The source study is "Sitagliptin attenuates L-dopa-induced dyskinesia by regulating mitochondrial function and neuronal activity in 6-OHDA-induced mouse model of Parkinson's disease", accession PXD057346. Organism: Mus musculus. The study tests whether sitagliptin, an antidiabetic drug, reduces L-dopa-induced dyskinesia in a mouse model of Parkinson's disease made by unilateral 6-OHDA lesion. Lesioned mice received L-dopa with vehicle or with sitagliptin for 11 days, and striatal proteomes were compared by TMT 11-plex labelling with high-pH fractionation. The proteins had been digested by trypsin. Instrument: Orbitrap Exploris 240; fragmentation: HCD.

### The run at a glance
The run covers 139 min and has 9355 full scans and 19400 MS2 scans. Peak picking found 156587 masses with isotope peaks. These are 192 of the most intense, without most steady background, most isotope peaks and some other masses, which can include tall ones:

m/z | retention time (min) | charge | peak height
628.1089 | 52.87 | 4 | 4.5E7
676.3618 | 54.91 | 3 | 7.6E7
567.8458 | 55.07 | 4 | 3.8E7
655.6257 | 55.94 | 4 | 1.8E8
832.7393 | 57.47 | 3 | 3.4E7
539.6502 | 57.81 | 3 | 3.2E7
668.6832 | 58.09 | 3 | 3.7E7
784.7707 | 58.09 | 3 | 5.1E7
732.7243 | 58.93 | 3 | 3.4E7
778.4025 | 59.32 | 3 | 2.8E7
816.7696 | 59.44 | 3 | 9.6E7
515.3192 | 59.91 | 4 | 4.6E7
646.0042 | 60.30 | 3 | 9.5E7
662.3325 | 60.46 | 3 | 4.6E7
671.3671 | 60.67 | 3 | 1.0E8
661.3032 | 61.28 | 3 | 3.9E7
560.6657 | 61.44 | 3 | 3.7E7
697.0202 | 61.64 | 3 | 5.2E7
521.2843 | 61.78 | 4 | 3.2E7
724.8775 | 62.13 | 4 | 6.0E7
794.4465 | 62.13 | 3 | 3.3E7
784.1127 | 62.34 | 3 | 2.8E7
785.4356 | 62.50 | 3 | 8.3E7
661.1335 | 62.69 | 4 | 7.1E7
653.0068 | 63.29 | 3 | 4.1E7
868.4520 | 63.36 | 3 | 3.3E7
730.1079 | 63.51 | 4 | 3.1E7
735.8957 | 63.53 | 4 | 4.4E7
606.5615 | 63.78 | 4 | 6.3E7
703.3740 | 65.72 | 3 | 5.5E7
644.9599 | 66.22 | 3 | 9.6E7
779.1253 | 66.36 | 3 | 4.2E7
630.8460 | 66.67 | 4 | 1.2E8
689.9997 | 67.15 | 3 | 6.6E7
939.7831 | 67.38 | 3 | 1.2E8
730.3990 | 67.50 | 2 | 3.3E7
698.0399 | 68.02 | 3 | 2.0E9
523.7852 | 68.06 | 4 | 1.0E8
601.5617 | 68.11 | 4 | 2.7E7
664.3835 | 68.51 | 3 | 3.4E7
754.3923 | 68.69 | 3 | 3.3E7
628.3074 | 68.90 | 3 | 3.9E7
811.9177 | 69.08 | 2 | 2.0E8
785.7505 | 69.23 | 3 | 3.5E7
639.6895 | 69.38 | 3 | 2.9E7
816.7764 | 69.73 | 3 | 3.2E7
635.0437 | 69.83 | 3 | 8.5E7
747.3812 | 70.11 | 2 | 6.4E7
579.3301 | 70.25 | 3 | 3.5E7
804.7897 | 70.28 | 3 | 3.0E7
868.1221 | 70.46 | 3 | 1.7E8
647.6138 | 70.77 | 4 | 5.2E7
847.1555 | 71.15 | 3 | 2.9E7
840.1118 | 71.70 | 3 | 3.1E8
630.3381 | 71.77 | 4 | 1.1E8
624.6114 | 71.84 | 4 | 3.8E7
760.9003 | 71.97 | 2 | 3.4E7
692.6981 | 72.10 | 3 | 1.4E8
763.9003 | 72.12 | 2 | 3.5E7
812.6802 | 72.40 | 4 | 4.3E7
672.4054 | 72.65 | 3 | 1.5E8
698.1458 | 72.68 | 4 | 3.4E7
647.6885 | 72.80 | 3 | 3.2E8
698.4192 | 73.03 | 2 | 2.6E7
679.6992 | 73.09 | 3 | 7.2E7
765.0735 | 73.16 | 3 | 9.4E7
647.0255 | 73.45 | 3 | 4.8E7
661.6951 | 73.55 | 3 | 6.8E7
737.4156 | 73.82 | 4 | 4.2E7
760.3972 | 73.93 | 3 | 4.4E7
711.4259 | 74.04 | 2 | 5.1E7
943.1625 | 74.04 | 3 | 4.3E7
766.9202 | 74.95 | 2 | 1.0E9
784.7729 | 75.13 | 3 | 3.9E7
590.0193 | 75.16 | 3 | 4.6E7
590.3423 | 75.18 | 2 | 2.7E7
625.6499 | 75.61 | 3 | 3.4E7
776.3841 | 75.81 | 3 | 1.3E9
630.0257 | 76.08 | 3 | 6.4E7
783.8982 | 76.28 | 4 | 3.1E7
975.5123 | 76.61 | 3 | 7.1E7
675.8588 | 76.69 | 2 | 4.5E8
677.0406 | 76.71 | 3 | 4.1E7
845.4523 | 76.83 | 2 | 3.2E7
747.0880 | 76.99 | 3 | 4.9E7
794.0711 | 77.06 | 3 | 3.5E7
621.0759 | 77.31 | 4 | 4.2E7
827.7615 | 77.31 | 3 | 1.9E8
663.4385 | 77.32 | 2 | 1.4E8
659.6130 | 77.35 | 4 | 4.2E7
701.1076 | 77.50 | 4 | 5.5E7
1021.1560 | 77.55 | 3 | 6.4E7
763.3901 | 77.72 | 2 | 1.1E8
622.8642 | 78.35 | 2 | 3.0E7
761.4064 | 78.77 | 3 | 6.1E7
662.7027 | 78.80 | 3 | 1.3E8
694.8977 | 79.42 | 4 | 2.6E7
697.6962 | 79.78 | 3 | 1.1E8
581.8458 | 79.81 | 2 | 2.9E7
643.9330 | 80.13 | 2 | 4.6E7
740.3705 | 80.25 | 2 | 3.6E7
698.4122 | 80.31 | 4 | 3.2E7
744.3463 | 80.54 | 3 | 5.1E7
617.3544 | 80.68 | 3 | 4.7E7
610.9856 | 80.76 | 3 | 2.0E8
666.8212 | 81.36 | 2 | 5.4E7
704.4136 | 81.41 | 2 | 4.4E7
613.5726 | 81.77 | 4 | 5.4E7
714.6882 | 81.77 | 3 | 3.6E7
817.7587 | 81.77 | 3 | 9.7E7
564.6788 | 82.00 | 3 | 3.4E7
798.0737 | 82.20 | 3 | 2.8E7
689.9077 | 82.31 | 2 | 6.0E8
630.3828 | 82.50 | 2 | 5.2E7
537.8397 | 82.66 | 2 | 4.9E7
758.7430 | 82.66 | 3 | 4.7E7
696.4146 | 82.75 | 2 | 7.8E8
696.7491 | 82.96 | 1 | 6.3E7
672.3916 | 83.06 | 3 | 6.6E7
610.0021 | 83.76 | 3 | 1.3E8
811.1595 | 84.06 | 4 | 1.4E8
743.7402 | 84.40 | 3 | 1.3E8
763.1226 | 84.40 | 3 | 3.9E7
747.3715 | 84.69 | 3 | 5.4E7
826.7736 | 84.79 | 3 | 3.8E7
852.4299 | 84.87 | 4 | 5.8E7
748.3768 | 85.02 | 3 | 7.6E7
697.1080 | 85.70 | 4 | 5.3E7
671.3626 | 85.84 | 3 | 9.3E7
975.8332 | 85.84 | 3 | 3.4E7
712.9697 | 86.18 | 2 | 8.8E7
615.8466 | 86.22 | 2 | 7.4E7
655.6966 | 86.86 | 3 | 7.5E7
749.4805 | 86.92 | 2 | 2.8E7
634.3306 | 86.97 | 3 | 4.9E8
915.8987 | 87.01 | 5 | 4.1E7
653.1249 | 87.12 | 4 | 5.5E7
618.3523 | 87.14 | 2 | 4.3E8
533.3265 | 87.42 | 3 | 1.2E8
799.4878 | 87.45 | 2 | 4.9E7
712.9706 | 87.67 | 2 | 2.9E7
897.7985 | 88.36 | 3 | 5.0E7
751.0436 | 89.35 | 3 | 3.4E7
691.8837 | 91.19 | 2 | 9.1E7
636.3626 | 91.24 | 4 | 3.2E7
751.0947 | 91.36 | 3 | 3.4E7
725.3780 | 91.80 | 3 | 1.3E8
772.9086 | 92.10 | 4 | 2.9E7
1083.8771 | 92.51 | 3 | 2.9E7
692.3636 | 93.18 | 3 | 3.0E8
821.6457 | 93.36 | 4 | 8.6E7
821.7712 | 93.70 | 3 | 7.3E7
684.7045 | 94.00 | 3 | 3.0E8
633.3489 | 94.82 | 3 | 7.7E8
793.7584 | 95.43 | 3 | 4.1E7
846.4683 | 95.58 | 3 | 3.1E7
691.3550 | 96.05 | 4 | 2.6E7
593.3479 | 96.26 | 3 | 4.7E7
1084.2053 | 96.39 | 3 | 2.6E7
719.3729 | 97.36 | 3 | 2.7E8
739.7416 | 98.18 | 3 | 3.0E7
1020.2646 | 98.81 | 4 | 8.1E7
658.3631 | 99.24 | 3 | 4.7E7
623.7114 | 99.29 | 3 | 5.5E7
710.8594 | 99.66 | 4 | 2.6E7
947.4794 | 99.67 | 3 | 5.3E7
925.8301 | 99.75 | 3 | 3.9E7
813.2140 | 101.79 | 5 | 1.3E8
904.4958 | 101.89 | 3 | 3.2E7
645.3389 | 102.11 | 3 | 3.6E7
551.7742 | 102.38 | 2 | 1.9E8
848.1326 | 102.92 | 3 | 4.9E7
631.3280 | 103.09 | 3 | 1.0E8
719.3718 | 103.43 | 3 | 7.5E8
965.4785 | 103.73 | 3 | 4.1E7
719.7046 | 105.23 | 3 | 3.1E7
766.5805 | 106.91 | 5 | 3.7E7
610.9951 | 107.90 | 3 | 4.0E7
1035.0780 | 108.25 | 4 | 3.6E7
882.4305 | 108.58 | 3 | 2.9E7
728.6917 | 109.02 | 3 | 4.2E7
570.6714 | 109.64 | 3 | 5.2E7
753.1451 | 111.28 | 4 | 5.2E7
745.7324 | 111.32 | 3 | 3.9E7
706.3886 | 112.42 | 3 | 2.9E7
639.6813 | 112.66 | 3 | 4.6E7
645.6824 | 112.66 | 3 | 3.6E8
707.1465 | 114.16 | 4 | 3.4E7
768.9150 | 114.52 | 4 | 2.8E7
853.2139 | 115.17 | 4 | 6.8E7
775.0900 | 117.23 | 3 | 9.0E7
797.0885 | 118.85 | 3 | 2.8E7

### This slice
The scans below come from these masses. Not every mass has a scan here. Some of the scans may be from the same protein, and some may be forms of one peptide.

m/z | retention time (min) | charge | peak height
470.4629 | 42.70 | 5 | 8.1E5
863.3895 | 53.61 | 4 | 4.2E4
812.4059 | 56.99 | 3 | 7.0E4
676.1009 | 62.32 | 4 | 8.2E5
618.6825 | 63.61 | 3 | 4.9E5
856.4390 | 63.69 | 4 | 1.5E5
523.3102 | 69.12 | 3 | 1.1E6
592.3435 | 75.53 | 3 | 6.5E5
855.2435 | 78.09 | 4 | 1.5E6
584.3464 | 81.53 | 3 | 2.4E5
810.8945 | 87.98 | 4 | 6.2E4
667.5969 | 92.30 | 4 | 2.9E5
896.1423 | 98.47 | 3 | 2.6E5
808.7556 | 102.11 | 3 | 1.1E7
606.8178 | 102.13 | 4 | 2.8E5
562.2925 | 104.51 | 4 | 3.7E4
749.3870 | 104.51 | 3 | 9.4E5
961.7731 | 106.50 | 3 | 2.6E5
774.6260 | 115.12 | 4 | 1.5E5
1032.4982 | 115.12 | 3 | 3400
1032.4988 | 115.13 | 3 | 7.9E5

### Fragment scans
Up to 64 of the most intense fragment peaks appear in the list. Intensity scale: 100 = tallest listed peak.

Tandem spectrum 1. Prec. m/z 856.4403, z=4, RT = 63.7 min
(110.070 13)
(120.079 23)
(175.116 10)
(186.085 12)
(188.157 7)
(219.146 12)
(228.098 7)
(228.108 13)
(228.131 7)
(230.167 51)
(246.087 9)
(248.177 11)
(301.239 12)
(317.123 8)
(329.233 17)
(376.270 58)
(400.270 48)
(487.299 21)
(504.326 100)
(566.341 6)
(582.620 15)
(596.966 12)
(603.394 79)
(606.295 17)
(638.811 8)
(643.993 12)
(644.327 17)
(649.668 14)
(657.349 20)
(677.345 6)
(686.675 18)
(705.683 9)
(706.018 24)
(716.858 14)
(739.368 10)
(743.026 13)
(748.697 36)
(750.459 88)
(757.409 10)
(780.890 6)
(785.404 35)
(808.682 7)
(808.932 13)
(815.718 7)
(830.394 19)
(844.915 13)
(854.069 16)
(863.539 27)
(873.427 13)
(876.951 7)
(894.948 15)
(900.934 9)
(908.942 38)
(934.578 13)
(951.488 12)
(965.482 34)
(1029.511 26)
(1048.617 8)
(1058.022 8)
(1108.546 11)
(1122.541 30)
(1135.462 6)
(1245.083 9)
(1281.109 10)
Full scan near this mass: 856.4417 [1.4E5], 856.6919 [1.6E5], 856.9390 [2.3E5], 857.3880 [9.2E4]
Match: [+229.1629]-VAPC[+57.0215]QPEGAHRQQGALQGEMNALFVQK[+229.1629] [99%]
Identified fragments: 504.326 is y2, 750.459 is y4, 603.394 is y3, 376.270 is y1, 230.167 is tag ion, 400.270 is b2, 908.942 is b15 2+, 748.697 is b19 3+, 785.404 is b5, 965.482 is b16 2+, 1122.541 is b19 2+, 863.539 is y5, 1029.511 is b17 2+, 120.079 is immonium F, 487.299 is y2-NH3, 657.349 is b4, 830.394 is b21 3+, 686.675 is b17 3+, 644.327 is b16 3+ iso1, 329.233 is b1, 606.295 is b15 3+, 854.069 is b22 3+, 582.620 is b14 3+, 716.858 is b11 2+, 873.427 is b14 2+, 844.915 is b13 2+, 934.578 is y6, 110.070 is immonium H, 301.239 is a1, 643.993 is b16 3+, 186.085 is QG internal, 757.409 is a5, 705.683 is b18 3+, 246.087 is MN internal, 1245.083 is b21 2+, 317.123 is MNA internal, 1058.022 is b18 2+, 1048.617 is y7, 638.811 is b10 2+, 228.131 is VQ internal, 780.890 is b12 2+

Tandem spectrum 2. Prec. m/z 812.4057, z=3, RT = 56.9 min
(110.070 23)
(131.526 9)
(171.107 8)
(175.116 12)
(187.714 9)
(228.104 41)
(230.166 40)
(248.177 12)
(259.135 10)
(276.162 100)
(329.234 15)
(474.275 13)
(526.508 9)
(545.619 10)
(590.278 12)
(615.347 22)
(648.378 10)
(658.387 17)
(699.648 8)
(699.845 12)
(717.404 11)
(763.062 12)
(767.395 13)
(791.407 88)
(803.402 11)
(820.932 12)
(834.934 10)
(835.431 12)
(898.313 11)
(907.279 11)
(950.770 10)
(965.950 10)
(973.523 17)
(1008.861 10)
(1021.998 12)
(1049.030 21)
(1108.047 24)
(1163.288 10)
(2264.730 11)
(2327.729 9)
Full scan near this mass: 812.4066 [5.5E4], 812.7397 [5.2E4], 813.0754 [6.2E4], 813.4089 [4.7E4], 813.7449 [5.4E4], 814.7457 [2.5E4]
Match: [+229.1629]-VLSELSDRQM[+15.9949]AEQIAQDTR [90%]
Identified fragments: 276.162 is y2, 230.166 is tag ion, 973.523 is b7, 658.387 is b4, 329.234 is b1, 175.116 is y1, 590.278 is y5, 259.135 is y2-NH3

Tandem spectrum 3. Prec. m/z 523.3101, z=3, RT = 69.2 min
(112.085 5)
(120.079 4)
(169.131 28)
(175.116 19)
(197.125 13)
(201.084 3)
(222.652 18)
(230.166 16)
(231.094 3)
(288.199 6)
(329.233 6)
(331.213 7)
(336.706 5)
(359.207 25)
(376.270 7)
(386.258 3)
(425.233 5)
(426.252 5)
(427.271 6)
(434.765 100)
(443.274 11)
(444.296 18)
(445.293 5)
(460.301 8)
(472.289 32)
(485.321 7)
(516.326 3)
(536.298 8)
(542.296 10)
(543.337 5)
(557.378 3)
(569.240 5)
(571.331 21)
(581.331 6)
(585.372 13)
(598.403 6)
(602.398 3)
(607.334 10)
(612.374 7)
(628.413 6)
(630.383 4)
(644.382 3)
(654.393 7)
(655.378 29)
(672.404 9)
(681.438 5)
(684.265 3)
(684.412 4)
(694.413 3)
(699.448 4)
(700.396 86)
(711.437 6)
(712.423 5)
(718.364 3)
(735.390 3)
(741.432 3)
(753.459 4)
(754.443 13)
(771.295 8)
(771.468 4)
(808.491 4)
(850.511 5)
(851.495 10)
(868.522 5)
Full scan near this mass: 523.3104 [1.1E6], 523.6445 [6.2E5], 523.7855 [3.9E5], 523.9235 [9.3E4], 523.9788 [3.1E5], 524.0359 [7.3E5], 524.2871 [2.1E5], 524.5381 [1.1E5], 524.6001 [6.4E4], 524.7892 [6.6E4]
Match: [+229.1629]-EIIDPVLDRIR [99%]
Identified fragments: 434.765 is y7 2+, 700.396 is b4, 472.289 is b2, 655.378 is y5-NH3, 169.131 is PV-CO internal, 359.207 is b1, 175.116 is y1, 222.652 is y3 2+, 444.296 is y3, 230.166 is tag ion, 585.372 is b3, 754.443 is y6-NH3, 197.125 is PV internal, 851.495 is y7-NH3, 542.296 is y4-NH3, 672.404 is y5, 331.213 is a1, 654.393 is y5-H2O, 288.199 is y2, 581.331 is PVLDR internal, 427.271 is y3-NH3, 112.085 is immonium R-NH3, 868.522 is y7, 336.706 is y5 2+, 426.252 is y7-NH3 2+, 850.511 is y7-H2O, 425.233 is IDPV internal, 753.459 is y6-H2O, 771.468 is y6, 557.378 is a3, 694.413 is PVLDRI internal

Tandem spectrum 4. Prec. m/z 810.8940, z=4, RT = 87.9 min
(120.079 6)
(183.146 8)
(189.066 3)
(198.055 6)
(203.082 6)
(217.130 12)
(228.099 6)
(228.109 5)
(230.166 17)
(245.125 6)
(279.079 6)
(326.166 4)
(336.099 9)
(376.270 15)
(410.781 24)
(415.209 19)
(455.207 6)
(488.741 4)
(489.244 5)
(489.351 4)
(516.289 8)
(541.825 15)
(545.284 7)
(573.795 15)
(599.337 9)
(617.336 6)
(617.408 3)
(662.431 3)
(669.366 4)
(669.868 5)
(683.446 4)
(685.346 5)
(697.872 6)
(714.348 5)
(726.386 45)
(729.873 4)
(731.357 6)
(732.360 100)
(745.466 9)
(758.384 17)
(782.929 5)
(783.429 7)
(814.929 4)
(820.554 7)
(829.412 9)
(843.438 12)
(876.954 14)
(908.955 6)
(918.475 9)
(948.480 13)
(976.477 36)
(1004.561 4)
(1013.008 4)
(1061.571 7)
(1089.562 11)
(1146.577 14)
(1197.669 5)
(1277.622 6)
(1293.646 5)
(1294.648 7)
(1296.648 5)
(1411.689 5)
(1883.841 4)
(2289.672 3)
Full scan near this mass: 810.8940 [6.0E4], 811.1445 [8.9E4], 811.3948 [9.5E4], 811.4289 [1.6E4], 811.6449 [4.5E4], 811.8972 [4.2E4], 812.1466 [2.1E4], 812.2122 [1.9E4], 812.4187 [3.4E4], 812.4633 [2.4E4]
Match: [+229.1629]-TGQTDPFLGMM[+15.9949]MGLGGGM[+15.9949]DFDSK[+229.1629]K[+229.1629] [85%] / [+229.1629]-TGQTDPFLGMMM[+15.9949]GLGGGM[+15.9949]DFDSK[+229.1629]K[+229.1629] [5%] / [+229.1629]-TGQTDPFLGM[+15.9949]MMGLGGGM[+15.9949]DFDSK[+229.1629]K[+229.1629] [5%]
Same sequence; the site is what is uncertain.
Identified fragments (best match): 732.360 is b5, 726.386 is y10-CH4SO 2+, 976.477 is b7, 410.781 is y3 2+, 758.384 is y10 2+, 230.166 is tag ion, 376.270 is y1, 541.825 is y5 2+, 1146.577 is b9, 876.954 is y13-CH4SO 2+, 948.480 is a7, 217.130 is PF-CO internal, 843.438 is y12 2+, 1089.562 is b8, 336.099 is GMM[+15.9949] internal, 599.337 is y6 2+, 829.412 is b6, 516.289 is b3, 820.554 is y3, 783.429 is y11-CH4SO 2+ iso1, 1061.571 is a8, 1277.622 is b10, 908.955 is y13 2+, 279.079 is MM[+15.9949] internal, 245.125 is PF internal, 697.872 is y9-CH4SO 2+, 120.079 is immonium F, 617.336 is b4, 1197.669 is y6, 714.348 is b5-H2O, 782.929 is y11-CH4SO 2+, 814.929 is y11 2+, 729.873 is y9 2+, 189.066 is GM internal

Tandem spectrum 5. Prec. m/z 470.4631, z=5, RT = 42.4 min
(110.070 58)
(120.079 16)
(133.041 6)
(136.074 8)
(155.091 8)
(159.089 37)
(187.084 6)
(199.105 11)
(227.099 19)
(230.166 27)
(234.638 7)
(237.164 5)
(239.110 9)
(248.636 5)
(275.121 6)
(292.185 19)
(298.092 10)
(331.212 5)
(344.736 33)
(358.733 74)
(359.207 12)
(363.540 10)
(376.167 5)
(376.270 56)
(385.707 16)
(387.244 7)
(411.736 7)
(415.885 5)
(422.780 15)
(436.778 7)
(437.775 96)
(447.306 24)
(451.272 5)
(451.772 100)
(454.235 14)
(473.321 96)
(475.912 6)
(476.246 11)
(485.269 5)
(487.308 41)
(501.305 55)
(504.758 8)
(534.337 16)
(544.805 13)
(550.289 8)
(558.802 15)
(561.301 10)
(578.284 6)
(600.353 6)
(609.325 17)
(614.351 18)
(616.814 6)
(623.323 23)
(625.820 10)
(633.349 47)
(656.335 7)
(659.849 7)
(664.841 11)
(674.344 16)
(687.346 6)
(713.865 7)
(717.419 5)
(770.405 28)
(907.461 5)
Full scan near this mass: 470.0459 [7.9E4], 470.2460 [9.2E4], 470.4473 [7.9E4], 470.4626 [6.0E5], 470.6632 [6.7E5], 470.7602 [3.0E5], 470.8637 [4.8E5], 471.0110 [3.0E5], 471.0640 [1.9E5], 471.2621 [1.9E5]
Match: [+229.1629]-EK[+229.1629]WVPEITHHC[+57.0215]PK[+229.1629] [99%]
Identified fragments: 451.772 is b3 2+, 473.321 is y2, 358.733 is b2 2+, 110.070 is immonium H, 376.270 is y1, 501.305 is b4 2+, 633.349 is y3, 159.089 is immonium W, 770.405 is y4, 230.166 is tag ion, 227.099 is PE internal, 614.351 is b6 2+, 674.344 is y9 2+, 385.707 is y4 2+, 454.235 is y5 2+, 359.207 is b1, 199.105 is PE-CO internal, 298.092 is HC[+57.0215] internal, 561.301 is y7 2+, 625.820 is y8 2+, 239.110 is TH internal, 504.758 is y6 2+, 616.814 is y8-H2O 2+, 275.121 is HH internal, 133.041 is immonium C(cam), 578.284 is PEITH internal, 376.167 is THH internal, 907.461 is y5, 331.212 is a1, 237.164 is y2 2+

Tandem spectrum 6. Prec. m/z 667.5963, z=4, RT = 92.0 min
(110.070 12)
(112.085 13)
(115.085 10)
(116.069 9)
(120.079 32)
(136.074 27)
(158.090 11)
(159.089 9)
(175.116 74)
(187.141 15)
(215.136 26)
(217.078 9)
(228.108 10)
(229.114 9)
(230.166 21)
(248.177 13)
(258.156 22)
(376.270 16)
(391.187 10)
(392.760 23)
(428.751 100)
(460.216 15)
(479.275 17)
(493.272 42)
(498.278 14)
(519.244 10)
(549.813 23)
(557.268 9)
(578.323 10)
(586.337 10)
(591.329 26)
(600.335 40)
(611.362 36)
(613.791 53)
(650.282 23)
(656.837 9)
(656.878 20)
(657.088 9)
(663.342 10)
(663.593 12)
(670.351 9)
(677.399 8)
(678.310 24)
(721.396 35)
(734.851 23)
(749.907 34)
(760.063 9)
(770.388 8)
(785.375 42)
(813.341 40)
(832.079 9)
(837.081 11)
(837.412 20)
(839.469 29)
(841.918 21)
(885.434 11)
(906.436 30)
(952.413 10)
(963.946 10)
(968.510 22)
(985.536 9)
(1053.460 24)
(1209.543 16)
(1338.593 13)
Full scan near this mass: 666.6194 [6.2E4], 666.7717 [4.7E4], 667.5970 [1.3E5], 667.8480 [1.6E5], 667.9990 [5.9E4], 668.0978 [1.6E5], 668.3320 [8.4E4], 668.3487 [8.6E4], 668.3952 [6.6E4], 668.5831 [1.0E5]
Match: [+229.1629]-ERLLDELTLEGVTRYMQSER [99%]
Identified fragments: 428.751 is b5 2+, 175.116 is y1, 613.791 is y10 2+, 785.375 is y13 2+, 493.272 is b6 2+, 600.335 is b8 2+, 813.341 is y6, 611.362 is b3-NH3, 721.396 is b10 2+, 749.907 is b11 2+, 906.436 is y15 2+, 839.469 is b5-NH3, 136.074 is immonium Y, 591.329 is b8-H2O 2+, 215.136 is LT internal, 1053.460 is y8-NH3, 678.310 is y11 2+, 734.851 is y12 2+, 549.813 is b7 2+, 650.282 is y5, 258.156 is b2 2+, 968.510 is b6-NH3, 230.166 is tag ion, 841.918 is y14 2+, 656.878 is b9 2+, 1209.543 is y10-NH3, 187.141 is LT-CO internal, 498.278 is b2-NH3, 1338.593 is y11-NH3, 112.085 is immonium R-NH3, 663.593 is prec-NH3 4+ iso1, 158.090 is y1-NH3, 952.413 is y7-NH3, 963.946 is y16 2+, 391.187 is y3, 519.244 is y4, 663.342 is prec-NH3 4+, 985.536 is b6, 229.114 is LD internal, 217.078 is SE internal, 770.388 is y19 3+

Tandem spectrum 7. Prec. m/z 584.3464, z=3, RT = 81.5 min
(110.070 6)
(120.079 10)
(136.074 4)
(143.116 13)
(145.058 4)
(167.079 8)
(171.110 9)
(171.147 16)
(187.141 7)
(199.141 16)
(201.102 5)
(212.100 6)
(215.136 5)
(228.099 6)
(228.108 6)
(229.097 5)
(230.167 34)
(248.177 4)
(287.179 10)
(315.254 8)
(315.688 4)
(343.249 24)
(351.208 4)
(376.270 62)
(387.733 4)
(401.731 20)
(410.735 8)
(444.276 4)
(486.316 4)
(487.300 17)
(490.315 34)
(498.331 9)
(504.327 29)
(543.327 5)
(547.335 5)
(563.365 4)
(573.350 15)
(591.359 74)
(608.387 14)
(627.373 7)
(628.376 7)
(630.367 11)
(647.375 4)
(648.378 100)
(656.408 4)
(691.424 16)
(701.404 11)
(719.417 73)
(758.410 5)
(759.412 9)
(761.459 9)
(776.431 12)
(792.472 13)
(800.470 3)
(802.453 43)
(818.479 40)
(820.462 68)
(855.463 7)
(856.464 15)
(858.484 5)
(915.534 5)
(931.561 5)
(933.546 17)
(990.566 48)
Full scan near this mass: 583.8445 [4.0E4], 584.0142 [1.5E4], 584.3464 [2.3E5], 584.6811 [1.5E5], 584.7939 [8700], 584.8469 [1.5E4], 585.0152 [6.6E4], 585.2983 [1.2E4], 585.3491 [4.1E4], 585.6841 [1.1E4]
Match: [+229.1629]-LFTQTLGLGSQK[+229.1629] [99%]
Identified fragments: 648.378 is y4, 591.359 is b3, 719.417 is b4, 820.462 is b5, 376.270 is y1, 990.566 is b7, 802.453 is b5-H2O, 818.479 is y6, 230.167 is tag ion, 490.315 is b2, 504.327 is y2, 343.249 is b1, 933.546 is b6, 487.300 is y2-NH3, 691.424 is a4, 573.350 is b3-H2O, 792.472 is a5, 143.116 is LG-CO internal, 701.404 is b4-H2O, 630.367 is y4-H2O, 287.179 is y3-H2O 2+, 120.079 is immonium F, 761.459 is y5, 171.110 is LG internal, 315.254 is a1, 187.141 is TL-CO internal, 931.561 is y7, 915.534 is b6-H2O, 215.136 is TL internal, 486.316 is y2-H2O, 315.688 is y4-H2O 2+, 145.058 is GS internal, 563.365 is a3, 800.470 is y6-H2O

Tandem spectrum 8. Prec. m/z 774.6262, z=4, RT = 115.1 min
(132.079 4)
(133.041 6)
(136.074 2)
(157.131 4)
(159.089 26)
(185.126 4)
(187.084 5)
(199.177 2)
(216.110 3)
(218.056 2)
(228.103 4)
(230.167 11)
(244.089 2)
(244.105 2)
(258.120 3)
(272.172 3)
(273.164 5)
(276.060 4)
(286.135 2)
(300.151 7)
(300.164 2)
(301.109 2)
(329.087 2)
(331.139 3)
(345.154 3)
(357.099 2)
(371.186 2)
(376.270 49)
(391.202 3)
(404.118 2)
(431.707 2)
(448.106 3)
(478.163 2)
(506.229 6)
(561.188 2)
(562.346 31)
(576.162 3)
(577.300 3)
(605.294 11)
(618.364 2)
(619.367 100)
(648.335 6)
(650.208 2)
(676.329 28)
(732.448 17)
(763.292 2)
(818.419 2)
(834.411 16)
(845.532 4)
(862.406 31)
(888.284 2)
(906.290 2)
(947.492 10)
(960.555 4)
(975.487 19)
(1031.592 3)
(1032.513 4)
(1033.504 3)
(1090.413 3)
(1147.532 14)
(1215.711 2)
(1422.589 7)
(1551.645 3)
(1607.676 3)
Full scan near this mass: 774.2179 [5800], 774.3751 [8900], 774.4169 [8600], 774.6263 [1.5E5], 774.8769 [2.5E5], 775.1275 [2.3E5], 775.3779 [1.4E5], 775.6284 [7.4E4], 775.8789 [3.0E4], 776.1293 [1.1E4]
Match: AYRDVAWLGDC[+57.0215]DQGC[+57.0215]LALADLLGWK[+229.1629] [99%]
Identified fragments: 619.367 is y3, 376.270 is y1, 862.406 is b7, 562.346 is y2, 676.329 is b6, 159.089 is immonium W, 975.487 is b8, 732.448 is y4, 834.411 is a7, 1147.532 is b10, 230.167 is tag ion, 605.294 is b5, 947.492 is a8, 300.151 is LAD internal, 1422.589 is b12, 648.335 is a6, 506.229 is b4, 133.041 is immonium C(cam), 273.164 is y2-NH3 2+, 157.131 is LA-CO internal, 1032.513 is b9, 960.555 is y6, 276.060 is DC[+57.0215] internal, 185.126 is LA internal, 845.532 is y5, 1607.676 is b14, 216.110 is GW-CO internal, 1031.592 is y7, 272.172 is WL-CO internal, 577.300 is a5, 391.202 is b3, 345.154 is C[+57.0215]LA internal, 331.139 is GC[+57.0215]L internal, 258.120 is AW internal, 448.106 is GDC[+57.0215]D internal, 371.186 is ALAD internal, 218.056 is GC[+57.0215] internal, 431.707 is b7 2+, 286.135 is DVA internal, 136.074 is immonium Y, 1215.711 is y9, 300.164 is WL internal, 404.118 is C[+57.0215]DQ internal, 244.105 is GW internal, 244.089 is DQ internal, 301.109 is DQG internal

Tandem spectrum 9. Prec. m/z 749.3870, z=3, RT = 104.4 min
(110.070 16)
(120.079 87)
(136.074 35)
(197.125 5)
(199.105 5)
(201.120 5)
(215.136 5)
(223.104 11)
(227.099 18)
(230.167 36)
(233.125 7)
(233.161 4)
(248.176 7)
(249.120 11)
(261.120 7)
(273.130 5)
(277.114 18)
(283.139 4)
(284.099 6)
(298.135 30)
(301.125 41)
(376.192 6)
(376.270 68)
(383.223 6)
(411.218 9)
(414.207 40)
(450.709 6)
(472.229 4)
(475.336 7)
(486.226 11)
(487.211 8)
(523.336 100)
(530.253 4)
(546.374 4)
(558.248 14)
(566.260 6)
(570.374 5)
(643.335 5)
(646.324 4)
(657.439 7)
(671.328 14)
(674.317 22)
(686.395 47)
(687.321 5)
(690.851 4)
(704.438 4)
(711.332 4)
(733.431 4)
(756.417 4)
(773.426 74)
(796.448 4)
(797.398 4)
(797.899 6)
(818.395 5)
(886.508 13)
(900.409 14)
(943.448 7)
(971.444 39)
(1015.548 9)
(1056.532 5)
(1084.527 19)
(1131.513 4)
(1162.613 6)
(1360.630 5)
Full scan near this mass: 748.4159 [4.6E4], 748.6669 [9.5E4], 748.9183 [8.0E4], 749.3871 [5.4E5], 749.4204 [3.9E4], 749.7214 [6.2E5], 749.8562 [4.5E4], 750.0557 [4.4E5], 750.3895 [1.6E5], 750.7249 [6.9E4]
Match: YHLPYPEAIFEISYFK[+229.1629] [99%]
Identified fragments: 523.336 is y2, 120.079 is immonium F, 773.426 is y4, 376.270 is y1, 686.395 is y3, 301.125 is b2, 414.207 is b3, 971.444 is b8, 230.167 is tag ion, 136.074 is immonium Y, 298.135 is PEA internal, 674.317 is b5, 1084.527 is b9, 227.099 is PE internal, 277.114 is FE internal, 110.070 is immonium H, 900.409 is b7, 671.328 is PYPEAI internal, 558.248 is PYPEA internal, 886.508 is y5, 249.120 is FE-CO internal, 486.226 is b8 2+, 411.218 is PEAI internal, 1015.548 is y6, 487.211 is PYPE internal, 233.125 is PY-CO internal, 943.448 is a8, 261.120 is PY internal, 1162.613 is y7, 450.709 is b7 2+, 201.120 is IS internal, 199.105 is PE-CO internal, 273.130 is a2, 1360.630 is b11, 1056.532 is a9, 687.321 is PEAIFE internal, 646.324 is a5

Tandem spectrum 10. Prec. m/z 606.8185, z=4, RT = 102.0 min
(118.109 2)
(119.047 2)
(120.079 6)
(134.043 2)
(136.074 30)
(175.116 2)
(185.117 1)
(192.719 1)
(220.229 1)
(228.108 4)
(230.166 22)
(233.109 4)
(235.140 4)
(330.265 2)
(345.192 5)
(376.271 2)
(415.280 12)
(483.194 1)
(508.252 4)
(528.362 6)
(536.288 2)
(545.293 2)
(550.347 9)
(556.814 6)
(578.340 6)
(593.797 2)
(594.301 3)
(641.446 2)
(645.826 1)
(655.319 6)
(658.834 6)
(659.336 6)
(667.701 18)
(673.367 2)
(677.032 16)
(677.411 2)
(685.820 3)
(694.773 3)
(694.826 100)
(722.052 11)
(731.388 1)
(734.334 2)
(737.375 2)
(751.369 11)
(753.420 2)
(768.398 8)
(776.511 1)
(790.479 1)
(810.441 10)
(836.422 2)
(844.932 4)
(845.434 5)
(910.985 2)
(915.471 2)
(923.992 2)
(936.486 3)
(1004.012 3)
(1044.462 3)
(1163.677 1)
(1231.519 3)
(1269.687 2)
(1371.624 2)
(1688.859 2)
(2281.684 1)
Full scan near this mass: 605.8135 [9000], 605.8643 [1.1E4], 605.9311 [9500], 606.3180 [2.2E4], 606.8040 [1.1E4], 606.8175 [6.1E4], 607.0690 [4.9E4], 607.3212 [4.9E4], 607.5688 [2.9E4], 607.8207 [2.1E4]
Match: [+229.1629]-DYFLFRDSDILGK[+229.1629]YVD [99%]
Identified fragments: 694.826 is b9 2+, 136.074 is immonium Y, 230.166 is tag ion, 677.032 is b13 3+, 415.280 is GK[+229.1629] internal, 751.369 is b10 2+, 810.441 is y5, 768.398 is b4, 120.079 is immonium F, 655.319 is b3, 528.362 is LGK[+229.1629] internal, 578.340 is GK[+229.1629]Y internal, 345.192 is b1, 233.109 is y2, 508.252 is b2, 594.301 is b7 2+ iso1, 685.820 is b9-H2O 2+, 836.422 is b12 2+, 915.471 is b5, 134.043 is y1, 593.797 is b7 2+, 1371.624 is b9-NH3, 677.411 is GK[+229.1629]YV internal, 641.446 is ILGK[+229.1629] internal, 536.288 is b6 2+, 753.420 is y4, 731.388 is b14 3+

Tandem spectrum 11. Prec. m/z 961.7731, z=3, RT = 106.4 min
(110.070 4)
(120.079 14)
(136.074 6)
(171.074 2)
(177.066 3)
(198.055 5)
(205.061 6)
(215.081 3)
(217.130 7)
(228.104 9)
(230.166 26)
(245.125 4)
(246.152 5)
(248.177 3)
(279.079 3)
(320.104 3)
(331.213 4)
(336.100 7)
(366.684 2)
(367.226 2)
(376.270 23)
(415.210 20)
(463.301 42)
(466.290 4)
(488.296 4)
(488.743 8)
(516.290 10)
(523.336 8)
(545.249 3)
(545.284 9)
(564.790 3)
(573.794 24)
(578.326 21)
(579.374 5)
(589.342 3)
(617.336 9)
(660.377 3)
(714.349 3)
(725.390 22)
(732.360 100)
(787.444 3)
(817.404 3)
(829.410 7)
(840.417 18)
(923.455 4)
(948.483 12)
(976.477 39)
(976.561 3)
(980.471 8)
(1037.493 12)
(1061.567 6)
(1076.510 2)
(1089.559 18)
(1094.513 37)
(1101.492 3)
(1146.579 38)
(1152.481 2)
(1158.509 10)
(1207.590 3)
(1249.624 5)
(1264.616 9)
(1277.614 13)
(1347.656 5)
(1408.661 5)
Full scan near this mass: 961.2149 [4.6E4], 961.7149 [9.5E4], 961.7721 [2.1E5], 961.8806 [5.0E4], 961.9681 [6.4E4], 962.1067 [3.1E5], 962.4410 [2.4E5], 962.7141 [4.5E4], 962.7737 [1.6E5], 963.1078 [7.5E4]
Compared with scan 4, this peptide measures about 357.25 Da lighter. The peaks in common include scan 4's b4, b5, b6, b7, b8, b9, b10 and y1. Moved by the same mass: scan 4's y3 to 463.301 (y2 here), y6 to 840.417 (y5 here).
Match: [+229.1629]-TGQTDPFLGMMM[+15.9949]GLGGGM[+15.9949]DFDSK[+229.1629] [95%]
Identified fragments: 732.360 is b5, 463.301 is y2, 976.477 is b7, 1146.579 is b9, 1094.513 is y9-CH4SO, 230.166 is tag ion, 376.270 is y1, 725.390 is y4, 578.326 is y3, 1089.559 is b8, 840.417 is y5, 120.079 is immonium F, 1277.614 is b10, 1037.493 is y8-CH4SO, 948.483 is a7, 516.290 is b3, 1158.509 is y9, 1264.616 is y11-CH4SO, 617.336 is b4, 980.471 is y7-CH4SO, 829.410 is b6, 217.130 is PF-CO internal, 336.100 is MM[+15.9949]G internal, 205.061 is M[+15.9949]G internal, 1061.567 is a8, 1408.661 is b11, 1249.624 is a10, 488.296 is a3, 245.125 is PF internal, 923.455 is y6-CH4SO, 331.213 is b1, 320.104 is GMM internal, 1101.492 is y8, 714.349 is b5-H2O, 279.079 is MM[+15.9949] internal, 1207.590 is y10-CH4SO, 177.066 is M[+15.9949]G-CO internal, 589.342 is a4

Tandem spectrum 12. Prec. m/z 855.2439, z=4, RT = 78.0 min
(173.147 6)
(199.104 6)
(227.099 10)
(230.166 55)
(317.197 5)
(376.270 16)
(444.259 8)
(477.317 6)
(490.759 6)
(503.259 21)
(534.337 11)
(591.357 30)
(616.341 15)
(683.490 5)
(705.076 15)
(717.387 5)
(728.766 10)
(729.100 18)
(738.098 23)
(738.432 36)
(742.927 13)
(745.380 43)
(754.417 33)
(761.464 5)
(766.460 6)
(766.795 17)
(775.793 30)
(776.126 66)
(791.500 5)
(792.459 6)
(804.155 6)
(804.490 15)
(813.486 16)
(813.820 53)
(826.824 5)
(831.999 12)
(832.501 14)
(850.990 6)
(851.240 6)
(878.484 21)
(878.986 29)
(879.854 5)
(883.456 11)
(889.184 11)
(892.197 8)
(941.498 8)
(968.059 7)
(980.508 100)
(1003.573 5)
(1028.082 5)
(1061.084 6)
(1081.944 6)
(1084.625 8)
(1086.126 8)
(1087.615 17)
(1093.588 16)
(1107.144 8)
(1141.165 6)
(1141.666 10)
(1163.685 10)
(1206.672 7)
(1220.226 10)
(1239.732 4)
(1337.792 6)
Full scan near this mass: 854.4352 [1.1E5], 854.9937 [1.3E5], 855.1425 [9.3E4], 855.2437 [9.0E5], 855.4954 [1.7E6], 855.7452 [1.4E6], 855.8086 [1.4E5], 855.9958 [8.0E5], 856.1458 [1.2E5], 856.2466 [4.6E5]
Match: [+229.1629]-SGEIEPVSVK[+229.1629]VGDK[+229.1629]VLLPEYGGTK[+229.1629] [99%]
Identified fragments: 980.508 is y7, 776.126 is b16 3+ iso1, 230.166 is tag ion, 745.380 is b5, 738.432 is b15 3+ iso1, 754.417 is y5, 591.357 is y4, 775.793 is b16 3+, 878.986 is b13 2+ iso1, 738.098 is b15 3+, 503.259 is b3, 878.484 is b13 2+, 1093.588 is y8, 813.486 is b17 3+, 376.270 is y1, 705.076 is b14 3+, 616.341 is b4, 832.501 is y11 2+ iso1, 742.927 is b10 2+, 831.999 is y11 2+, 883.456 is y6, 534.337 is y3, 227.099 is EP internal, 941.498 is b7, 1206.672 is y9, 851.240 is prec-NH3 4+ iso1, 199.104 is EP-CO internal, 477.317 is y2, 850.990 is prec-NH3 4+, 490.759 is y7 2+, 792.459 is b11 2+, 317.197 is b1, 717.387 is a5, 683.490 is K[+229.1629]VLL internal

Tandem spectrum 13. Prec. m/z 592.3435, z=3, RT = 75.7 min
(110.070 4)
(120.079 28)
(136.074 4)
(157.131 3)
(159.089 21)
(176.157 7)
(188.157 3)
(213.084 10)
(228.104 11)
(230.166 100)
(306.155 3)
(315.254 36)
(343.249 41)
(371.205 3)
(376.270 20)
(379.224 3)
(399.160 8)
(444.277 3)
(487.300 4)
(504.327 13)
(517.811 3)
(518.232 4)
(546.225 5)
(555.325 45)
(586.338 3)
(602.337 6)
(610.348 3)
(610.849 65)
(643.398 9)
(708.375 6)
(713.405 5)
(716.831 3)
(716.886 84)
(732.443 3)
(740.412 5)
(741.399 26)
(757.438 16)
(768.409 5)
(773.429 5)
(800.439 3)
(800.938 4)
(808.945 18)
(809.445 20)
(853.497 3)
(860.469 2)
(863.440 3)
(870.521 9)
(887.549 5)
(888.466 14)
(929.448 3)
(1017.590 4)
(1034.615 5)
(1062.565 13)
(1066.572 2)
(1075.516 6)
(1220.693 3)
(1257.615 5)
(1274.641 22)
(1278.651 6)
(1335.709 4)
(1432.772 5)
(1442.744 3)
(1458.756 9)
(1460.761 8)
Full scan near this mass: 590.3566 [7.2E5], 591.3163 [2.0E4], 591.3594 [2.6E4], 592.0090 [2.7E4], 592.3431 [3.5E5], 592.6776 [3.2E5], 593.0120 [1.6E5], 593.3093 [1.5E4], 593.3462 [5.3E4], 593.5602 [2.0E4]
Match: [+229.1629]-IPDWFLNRQK[+229.1629] [99%]
Identified fragments: 230.166 is tag ion, 716.886 is y9 2+, 610.849 is y7 2+, 555.325 is b3, 343.249 is b1, 315.254 is a1, 120.079 is immonium F, 741.399 is b4, 159.089 is immonium W, 376.270 is y1, 757.438 is y4-NH3, 888.466 is b5, 504.327 is y2, 213.084 is PD internal, 870.521 is y5-NH3, 643.398 is y3-NH3, 399.160 is PDW internal, 708.375 is y9-NH3 2+, 602.337 is y7-NH3 2+, 1432.772 is y9, 713.405 is a4, 546.225 is PDWF internal, 887.549 is y5, 1034.615 is y6, 487.300 is y2-NH3, 1017.590 is y6-NH3, 1335.709 is y8, 517.811 is y6 2+, 1220.693 is y7, 379.224 is y4-NH3 2+, 586.338 is prec-H2O 3+, 444.277 is y5 2+, 860.469 is a5

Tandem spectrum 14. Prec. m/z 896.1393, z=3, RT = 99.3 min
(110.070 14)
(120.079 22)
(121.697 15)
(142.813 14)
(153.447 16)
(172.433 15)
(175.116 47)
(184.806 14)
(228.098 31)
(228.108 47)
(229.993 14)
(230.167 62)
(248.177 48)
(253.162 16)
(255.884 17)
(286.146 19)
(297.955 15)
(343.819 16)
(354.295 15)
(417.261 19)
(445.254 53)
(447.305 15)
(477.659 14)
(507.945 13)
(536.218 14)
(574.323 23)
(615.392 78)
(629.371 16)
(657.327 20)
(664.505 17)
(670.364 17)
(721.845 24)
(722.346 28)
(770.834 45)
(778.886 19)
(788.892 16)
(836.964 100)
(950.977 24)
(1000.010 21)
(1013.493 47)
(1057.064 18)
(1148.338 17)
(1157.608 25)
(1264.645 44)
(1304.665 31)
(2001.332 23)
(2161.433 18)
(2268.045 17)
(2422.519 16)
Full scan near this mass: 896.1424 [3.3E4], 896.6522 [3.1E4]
Match: [+229.1629]-AGSPQLDDIRVFQNEVLGTLQR isolated at M+1 [90%]
Identified fragments: 836.964 is y14 2+, 230.167 is tag ion, 445.254 is b3, 1013.493 is b8, 175.116 is y1, 1304.665 is y11, 1157.608 is y10, 574.323 is y5, 120.079 is immonium F, 1000.010 is b16 2+, 417.261 is a3, 286.146 is y2-NH3, 670.364 is b5

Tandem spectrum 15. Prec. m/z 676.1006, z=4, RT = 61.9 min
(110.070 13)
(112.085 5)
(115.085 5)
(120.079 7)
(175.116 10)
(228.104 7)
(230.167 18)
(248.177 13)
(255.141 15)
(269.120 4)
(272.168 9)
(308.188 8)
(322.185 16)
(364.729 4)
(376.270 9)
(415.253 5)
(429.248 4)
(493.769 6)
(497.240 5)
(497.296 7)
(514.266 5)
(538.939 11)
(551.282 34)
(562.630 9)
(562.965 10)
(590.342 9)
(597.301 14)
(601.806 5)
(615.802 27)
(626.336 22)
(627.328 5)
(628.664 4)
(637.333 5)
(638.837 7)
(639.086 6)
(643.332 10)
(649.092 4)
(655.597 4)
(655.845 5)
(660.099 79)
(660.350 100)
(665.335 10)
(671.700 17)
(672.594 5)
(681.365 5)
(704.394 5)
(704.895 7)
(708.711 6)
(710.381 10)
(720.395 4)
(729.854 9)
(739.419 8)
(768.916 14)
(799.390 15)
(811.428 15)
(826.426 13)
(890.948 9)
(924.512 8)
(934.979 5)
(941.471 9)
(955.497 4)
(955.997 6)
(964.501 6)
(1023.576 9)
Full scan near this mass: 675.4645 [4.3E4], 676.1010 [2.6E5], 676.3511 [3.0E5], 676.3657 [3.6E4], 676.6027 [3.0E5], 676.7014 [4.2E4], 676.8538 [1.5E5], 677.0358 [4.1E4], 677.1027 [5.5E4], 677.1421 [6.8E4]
Match: [+229.1629]-RAGELTEDEVERVITIM[+15.9949]QNPR [99%]
Identified fragments: 660.350 is prec-CH4SO 4+ iso1, 660.099 is prec-CH4SO 4+, 551.282 is b8 2+, 615.802 is b9 2+, 626.336 is b4-NH3, 230.167 is tag ion, 322.185 is b4 2+, 811.428 is y7-CH4SO, 799.390 is b12-NH3 2+, 255.141 is y2-NH3, 597.301 is y5-CH4SO, 538.939 is b12 3+, 665.335 is b10 2+, 710.381 is y6-CH4SO, 643.332 is b15 3+, 175.116 is y1, 272.168 is y2, 1023.576 is y9-CH4SO, 729.854 is b11 2+, 924.512 is y8-CH4SO, 739.419 is b5-NH3, 497.296 is b3-NH3, 964.501 is b15 2+, 955.997 is b15-NH3 2+, 493.769 is b7 2+, 497.240 is y4-NH3, 112.085 is immonium R-NH3, 514.266 is y4, 429.248 is b6 2+, 955.497 is b15-H2O 2+

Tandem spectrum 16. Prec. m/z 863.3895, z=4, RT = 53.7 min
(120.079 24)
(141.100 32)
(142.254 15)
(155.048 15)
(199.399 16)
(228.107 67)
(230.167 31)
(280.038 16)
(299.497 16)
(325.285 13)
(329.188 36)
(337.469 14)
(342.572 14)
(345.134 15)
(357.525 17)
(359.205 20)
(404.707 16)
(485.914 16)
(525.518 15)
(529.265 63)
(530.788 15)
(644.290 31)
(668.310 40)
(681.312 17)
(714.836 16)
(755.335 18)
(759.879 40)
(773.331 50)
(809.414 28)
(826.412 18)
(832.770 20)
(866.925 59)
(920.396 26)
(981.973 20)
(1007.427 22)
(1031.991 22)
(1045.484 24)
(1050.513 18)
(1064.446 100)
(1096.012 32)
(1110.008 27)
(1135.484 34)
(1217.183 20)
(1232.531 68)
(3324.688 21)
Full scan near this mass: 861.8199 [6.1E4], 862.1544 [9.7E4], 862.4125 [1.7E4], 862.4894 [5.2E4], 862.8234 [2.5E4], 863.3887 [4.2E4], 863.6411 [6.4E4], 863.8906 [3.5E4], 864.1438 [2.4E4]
Match: [+229.1629]-EHGN[+0.9840]SVC[+57.0215]FK[+229.1629]VDGGGGEEPAGSFEDAEGPR [95%]
Identified fragments: 1064.446 is y10, 1232.531 is y12, 529.265 is y5, 866.925 is b11 2+, 773.331 is y7, 668.310 is b4, 759.879 is b9 2+, 329.188 is y3, 1135.484 is y11, 230.167 is tag ion, 644.290 is y6, 809.414 is b10 2+, 1110.008 is b17 2+, 920.396 is y8, 120.079 is immonium F, 1045.484 is b16 2+, 1007.427 is y9, 359.205 is b1, 755.335 is b5

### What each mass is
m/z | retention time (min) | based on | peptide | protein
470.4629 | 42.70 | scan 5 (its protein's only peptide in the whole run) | [+229.1629]-EK[+229.1629]WVPEITHHC[+57.0215]PK[+229.1629] | Cdc42 (rests on one peptide)
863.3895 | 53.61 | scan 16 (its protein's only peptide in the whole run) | [+229.1629]-EHGN[+0.9840]SVC[+57.0215]FK[+229.1629]VDGGGGEEPAGSFEDAEGPR | Hcn1 (rests on one peptide)
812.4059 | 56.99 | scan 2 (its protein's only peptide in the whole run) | [+229.1629]-VLSELSDRQM[+15.9949]AEQIAQDTR | Tubgcp6 (rests on one peptide)
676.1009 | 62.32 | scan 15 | [+229.1629]-RAGELTEDEVERVITIM[+15.9949]QNPR | Rps18
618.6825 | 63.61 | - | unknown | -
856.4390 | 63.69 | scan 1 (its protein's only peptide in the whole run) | [+229.1629]-VAPC[+57.0215]QPEGAHRQQGALQGEMNALFVQK[+229.1629] | Plch2 (or a close relative) (rests on one peptide)
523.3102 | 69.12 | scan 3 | [+229.1629]-EIIDPVLDRIR | Tuba4a
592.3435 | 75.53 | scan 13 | [+229.1629]-IPDWFLNRQK[+229.1629] | Rps18
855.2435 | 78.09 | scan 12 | [+229.1629]-SGEIEPVSVK[+229.1629]VGDK[+229.1629]VLLPEYGGTK[+229.1629] | Hspe1
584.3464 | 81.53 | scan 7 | [+229.1629]-LFTQTLGLGSQK[+229.1629] | Sirt2
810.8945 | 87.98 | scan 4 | [+229.1629]-TGQTDPFLGMM[+15.9949]MGLGGGM[+15.9949]DFDSK[+229.1629]K[+229.1629] (site uncertain) | Sirt2
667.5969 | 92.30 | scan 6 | [+229.1629]-ERLLDELTLEGVTRYMQSER | Sirt2
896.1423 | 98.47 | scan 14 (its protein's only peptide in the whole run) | [+229.1629]-AGSPQLDDIRVFQNEVLGTLQR isolated at M+1 | Eif2b5 (rests on one peptide)
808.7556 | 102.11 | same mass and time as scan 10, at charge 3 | [+229.1629]-DYFLFRDSDILGK[+229.1629]YVD | Hspe1
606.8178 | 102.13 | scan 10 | [+229.1629]-DYFLFRDSDILGK[+229.1629]YVD | Hspe1
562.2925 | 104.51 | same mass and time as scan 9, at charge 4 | YHLPYPEAIFEISYFK[+229.1629] | Sirt2
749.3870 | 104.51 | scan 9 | YHLPYPEAIFEISYFK[+229.1629] | Sirt2
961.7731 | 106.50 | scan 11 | [+229.1629]-TGQTDPFLGMMM[+15.9949]GLGGGM[+15.9949]DFDSK[+229.1629] | Sirt2
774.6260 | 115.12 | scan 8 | AYRDVAWLGDC[+57.0215]DQGC[+57.0215]LALADLLGWK[+229.1629] | Sirt2
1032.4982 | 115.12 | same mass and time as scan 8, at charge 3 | AYRDVAWLGDC[+57.0215]DQGC[+57.0215]LALADLLGWK[+229.1629] | Sirt2
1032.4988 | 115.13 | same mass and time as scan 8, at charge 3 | AYRDVAWLGDC[+57.0215]DQGC[+57.0215]LALADLLGWK[+229.1629] | Sirt2

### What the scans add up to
- Scans 4, 6, 7, 8, 9 and 11: 6 peptides of NAD-dependent protein deacetylase sirtuin-2 (Sirt2, Q8VDQ8). These scans cover residues 44-75, 110-125 and 290-338 of its 389 residues.
- Scans 10 and 12: 2 peptides of 10 kDa heat shock protein, mitochondrial (Hspe1, Q64433). These scans cover residues 57-80 and 87-102 of its 102 residues.
- Scans 13 and 15: 2 peptides of Small ribosomal subunit protein uS13 (Rps18, P62270). These scans cover residues 55-75 and 79-88 of its 152 residues.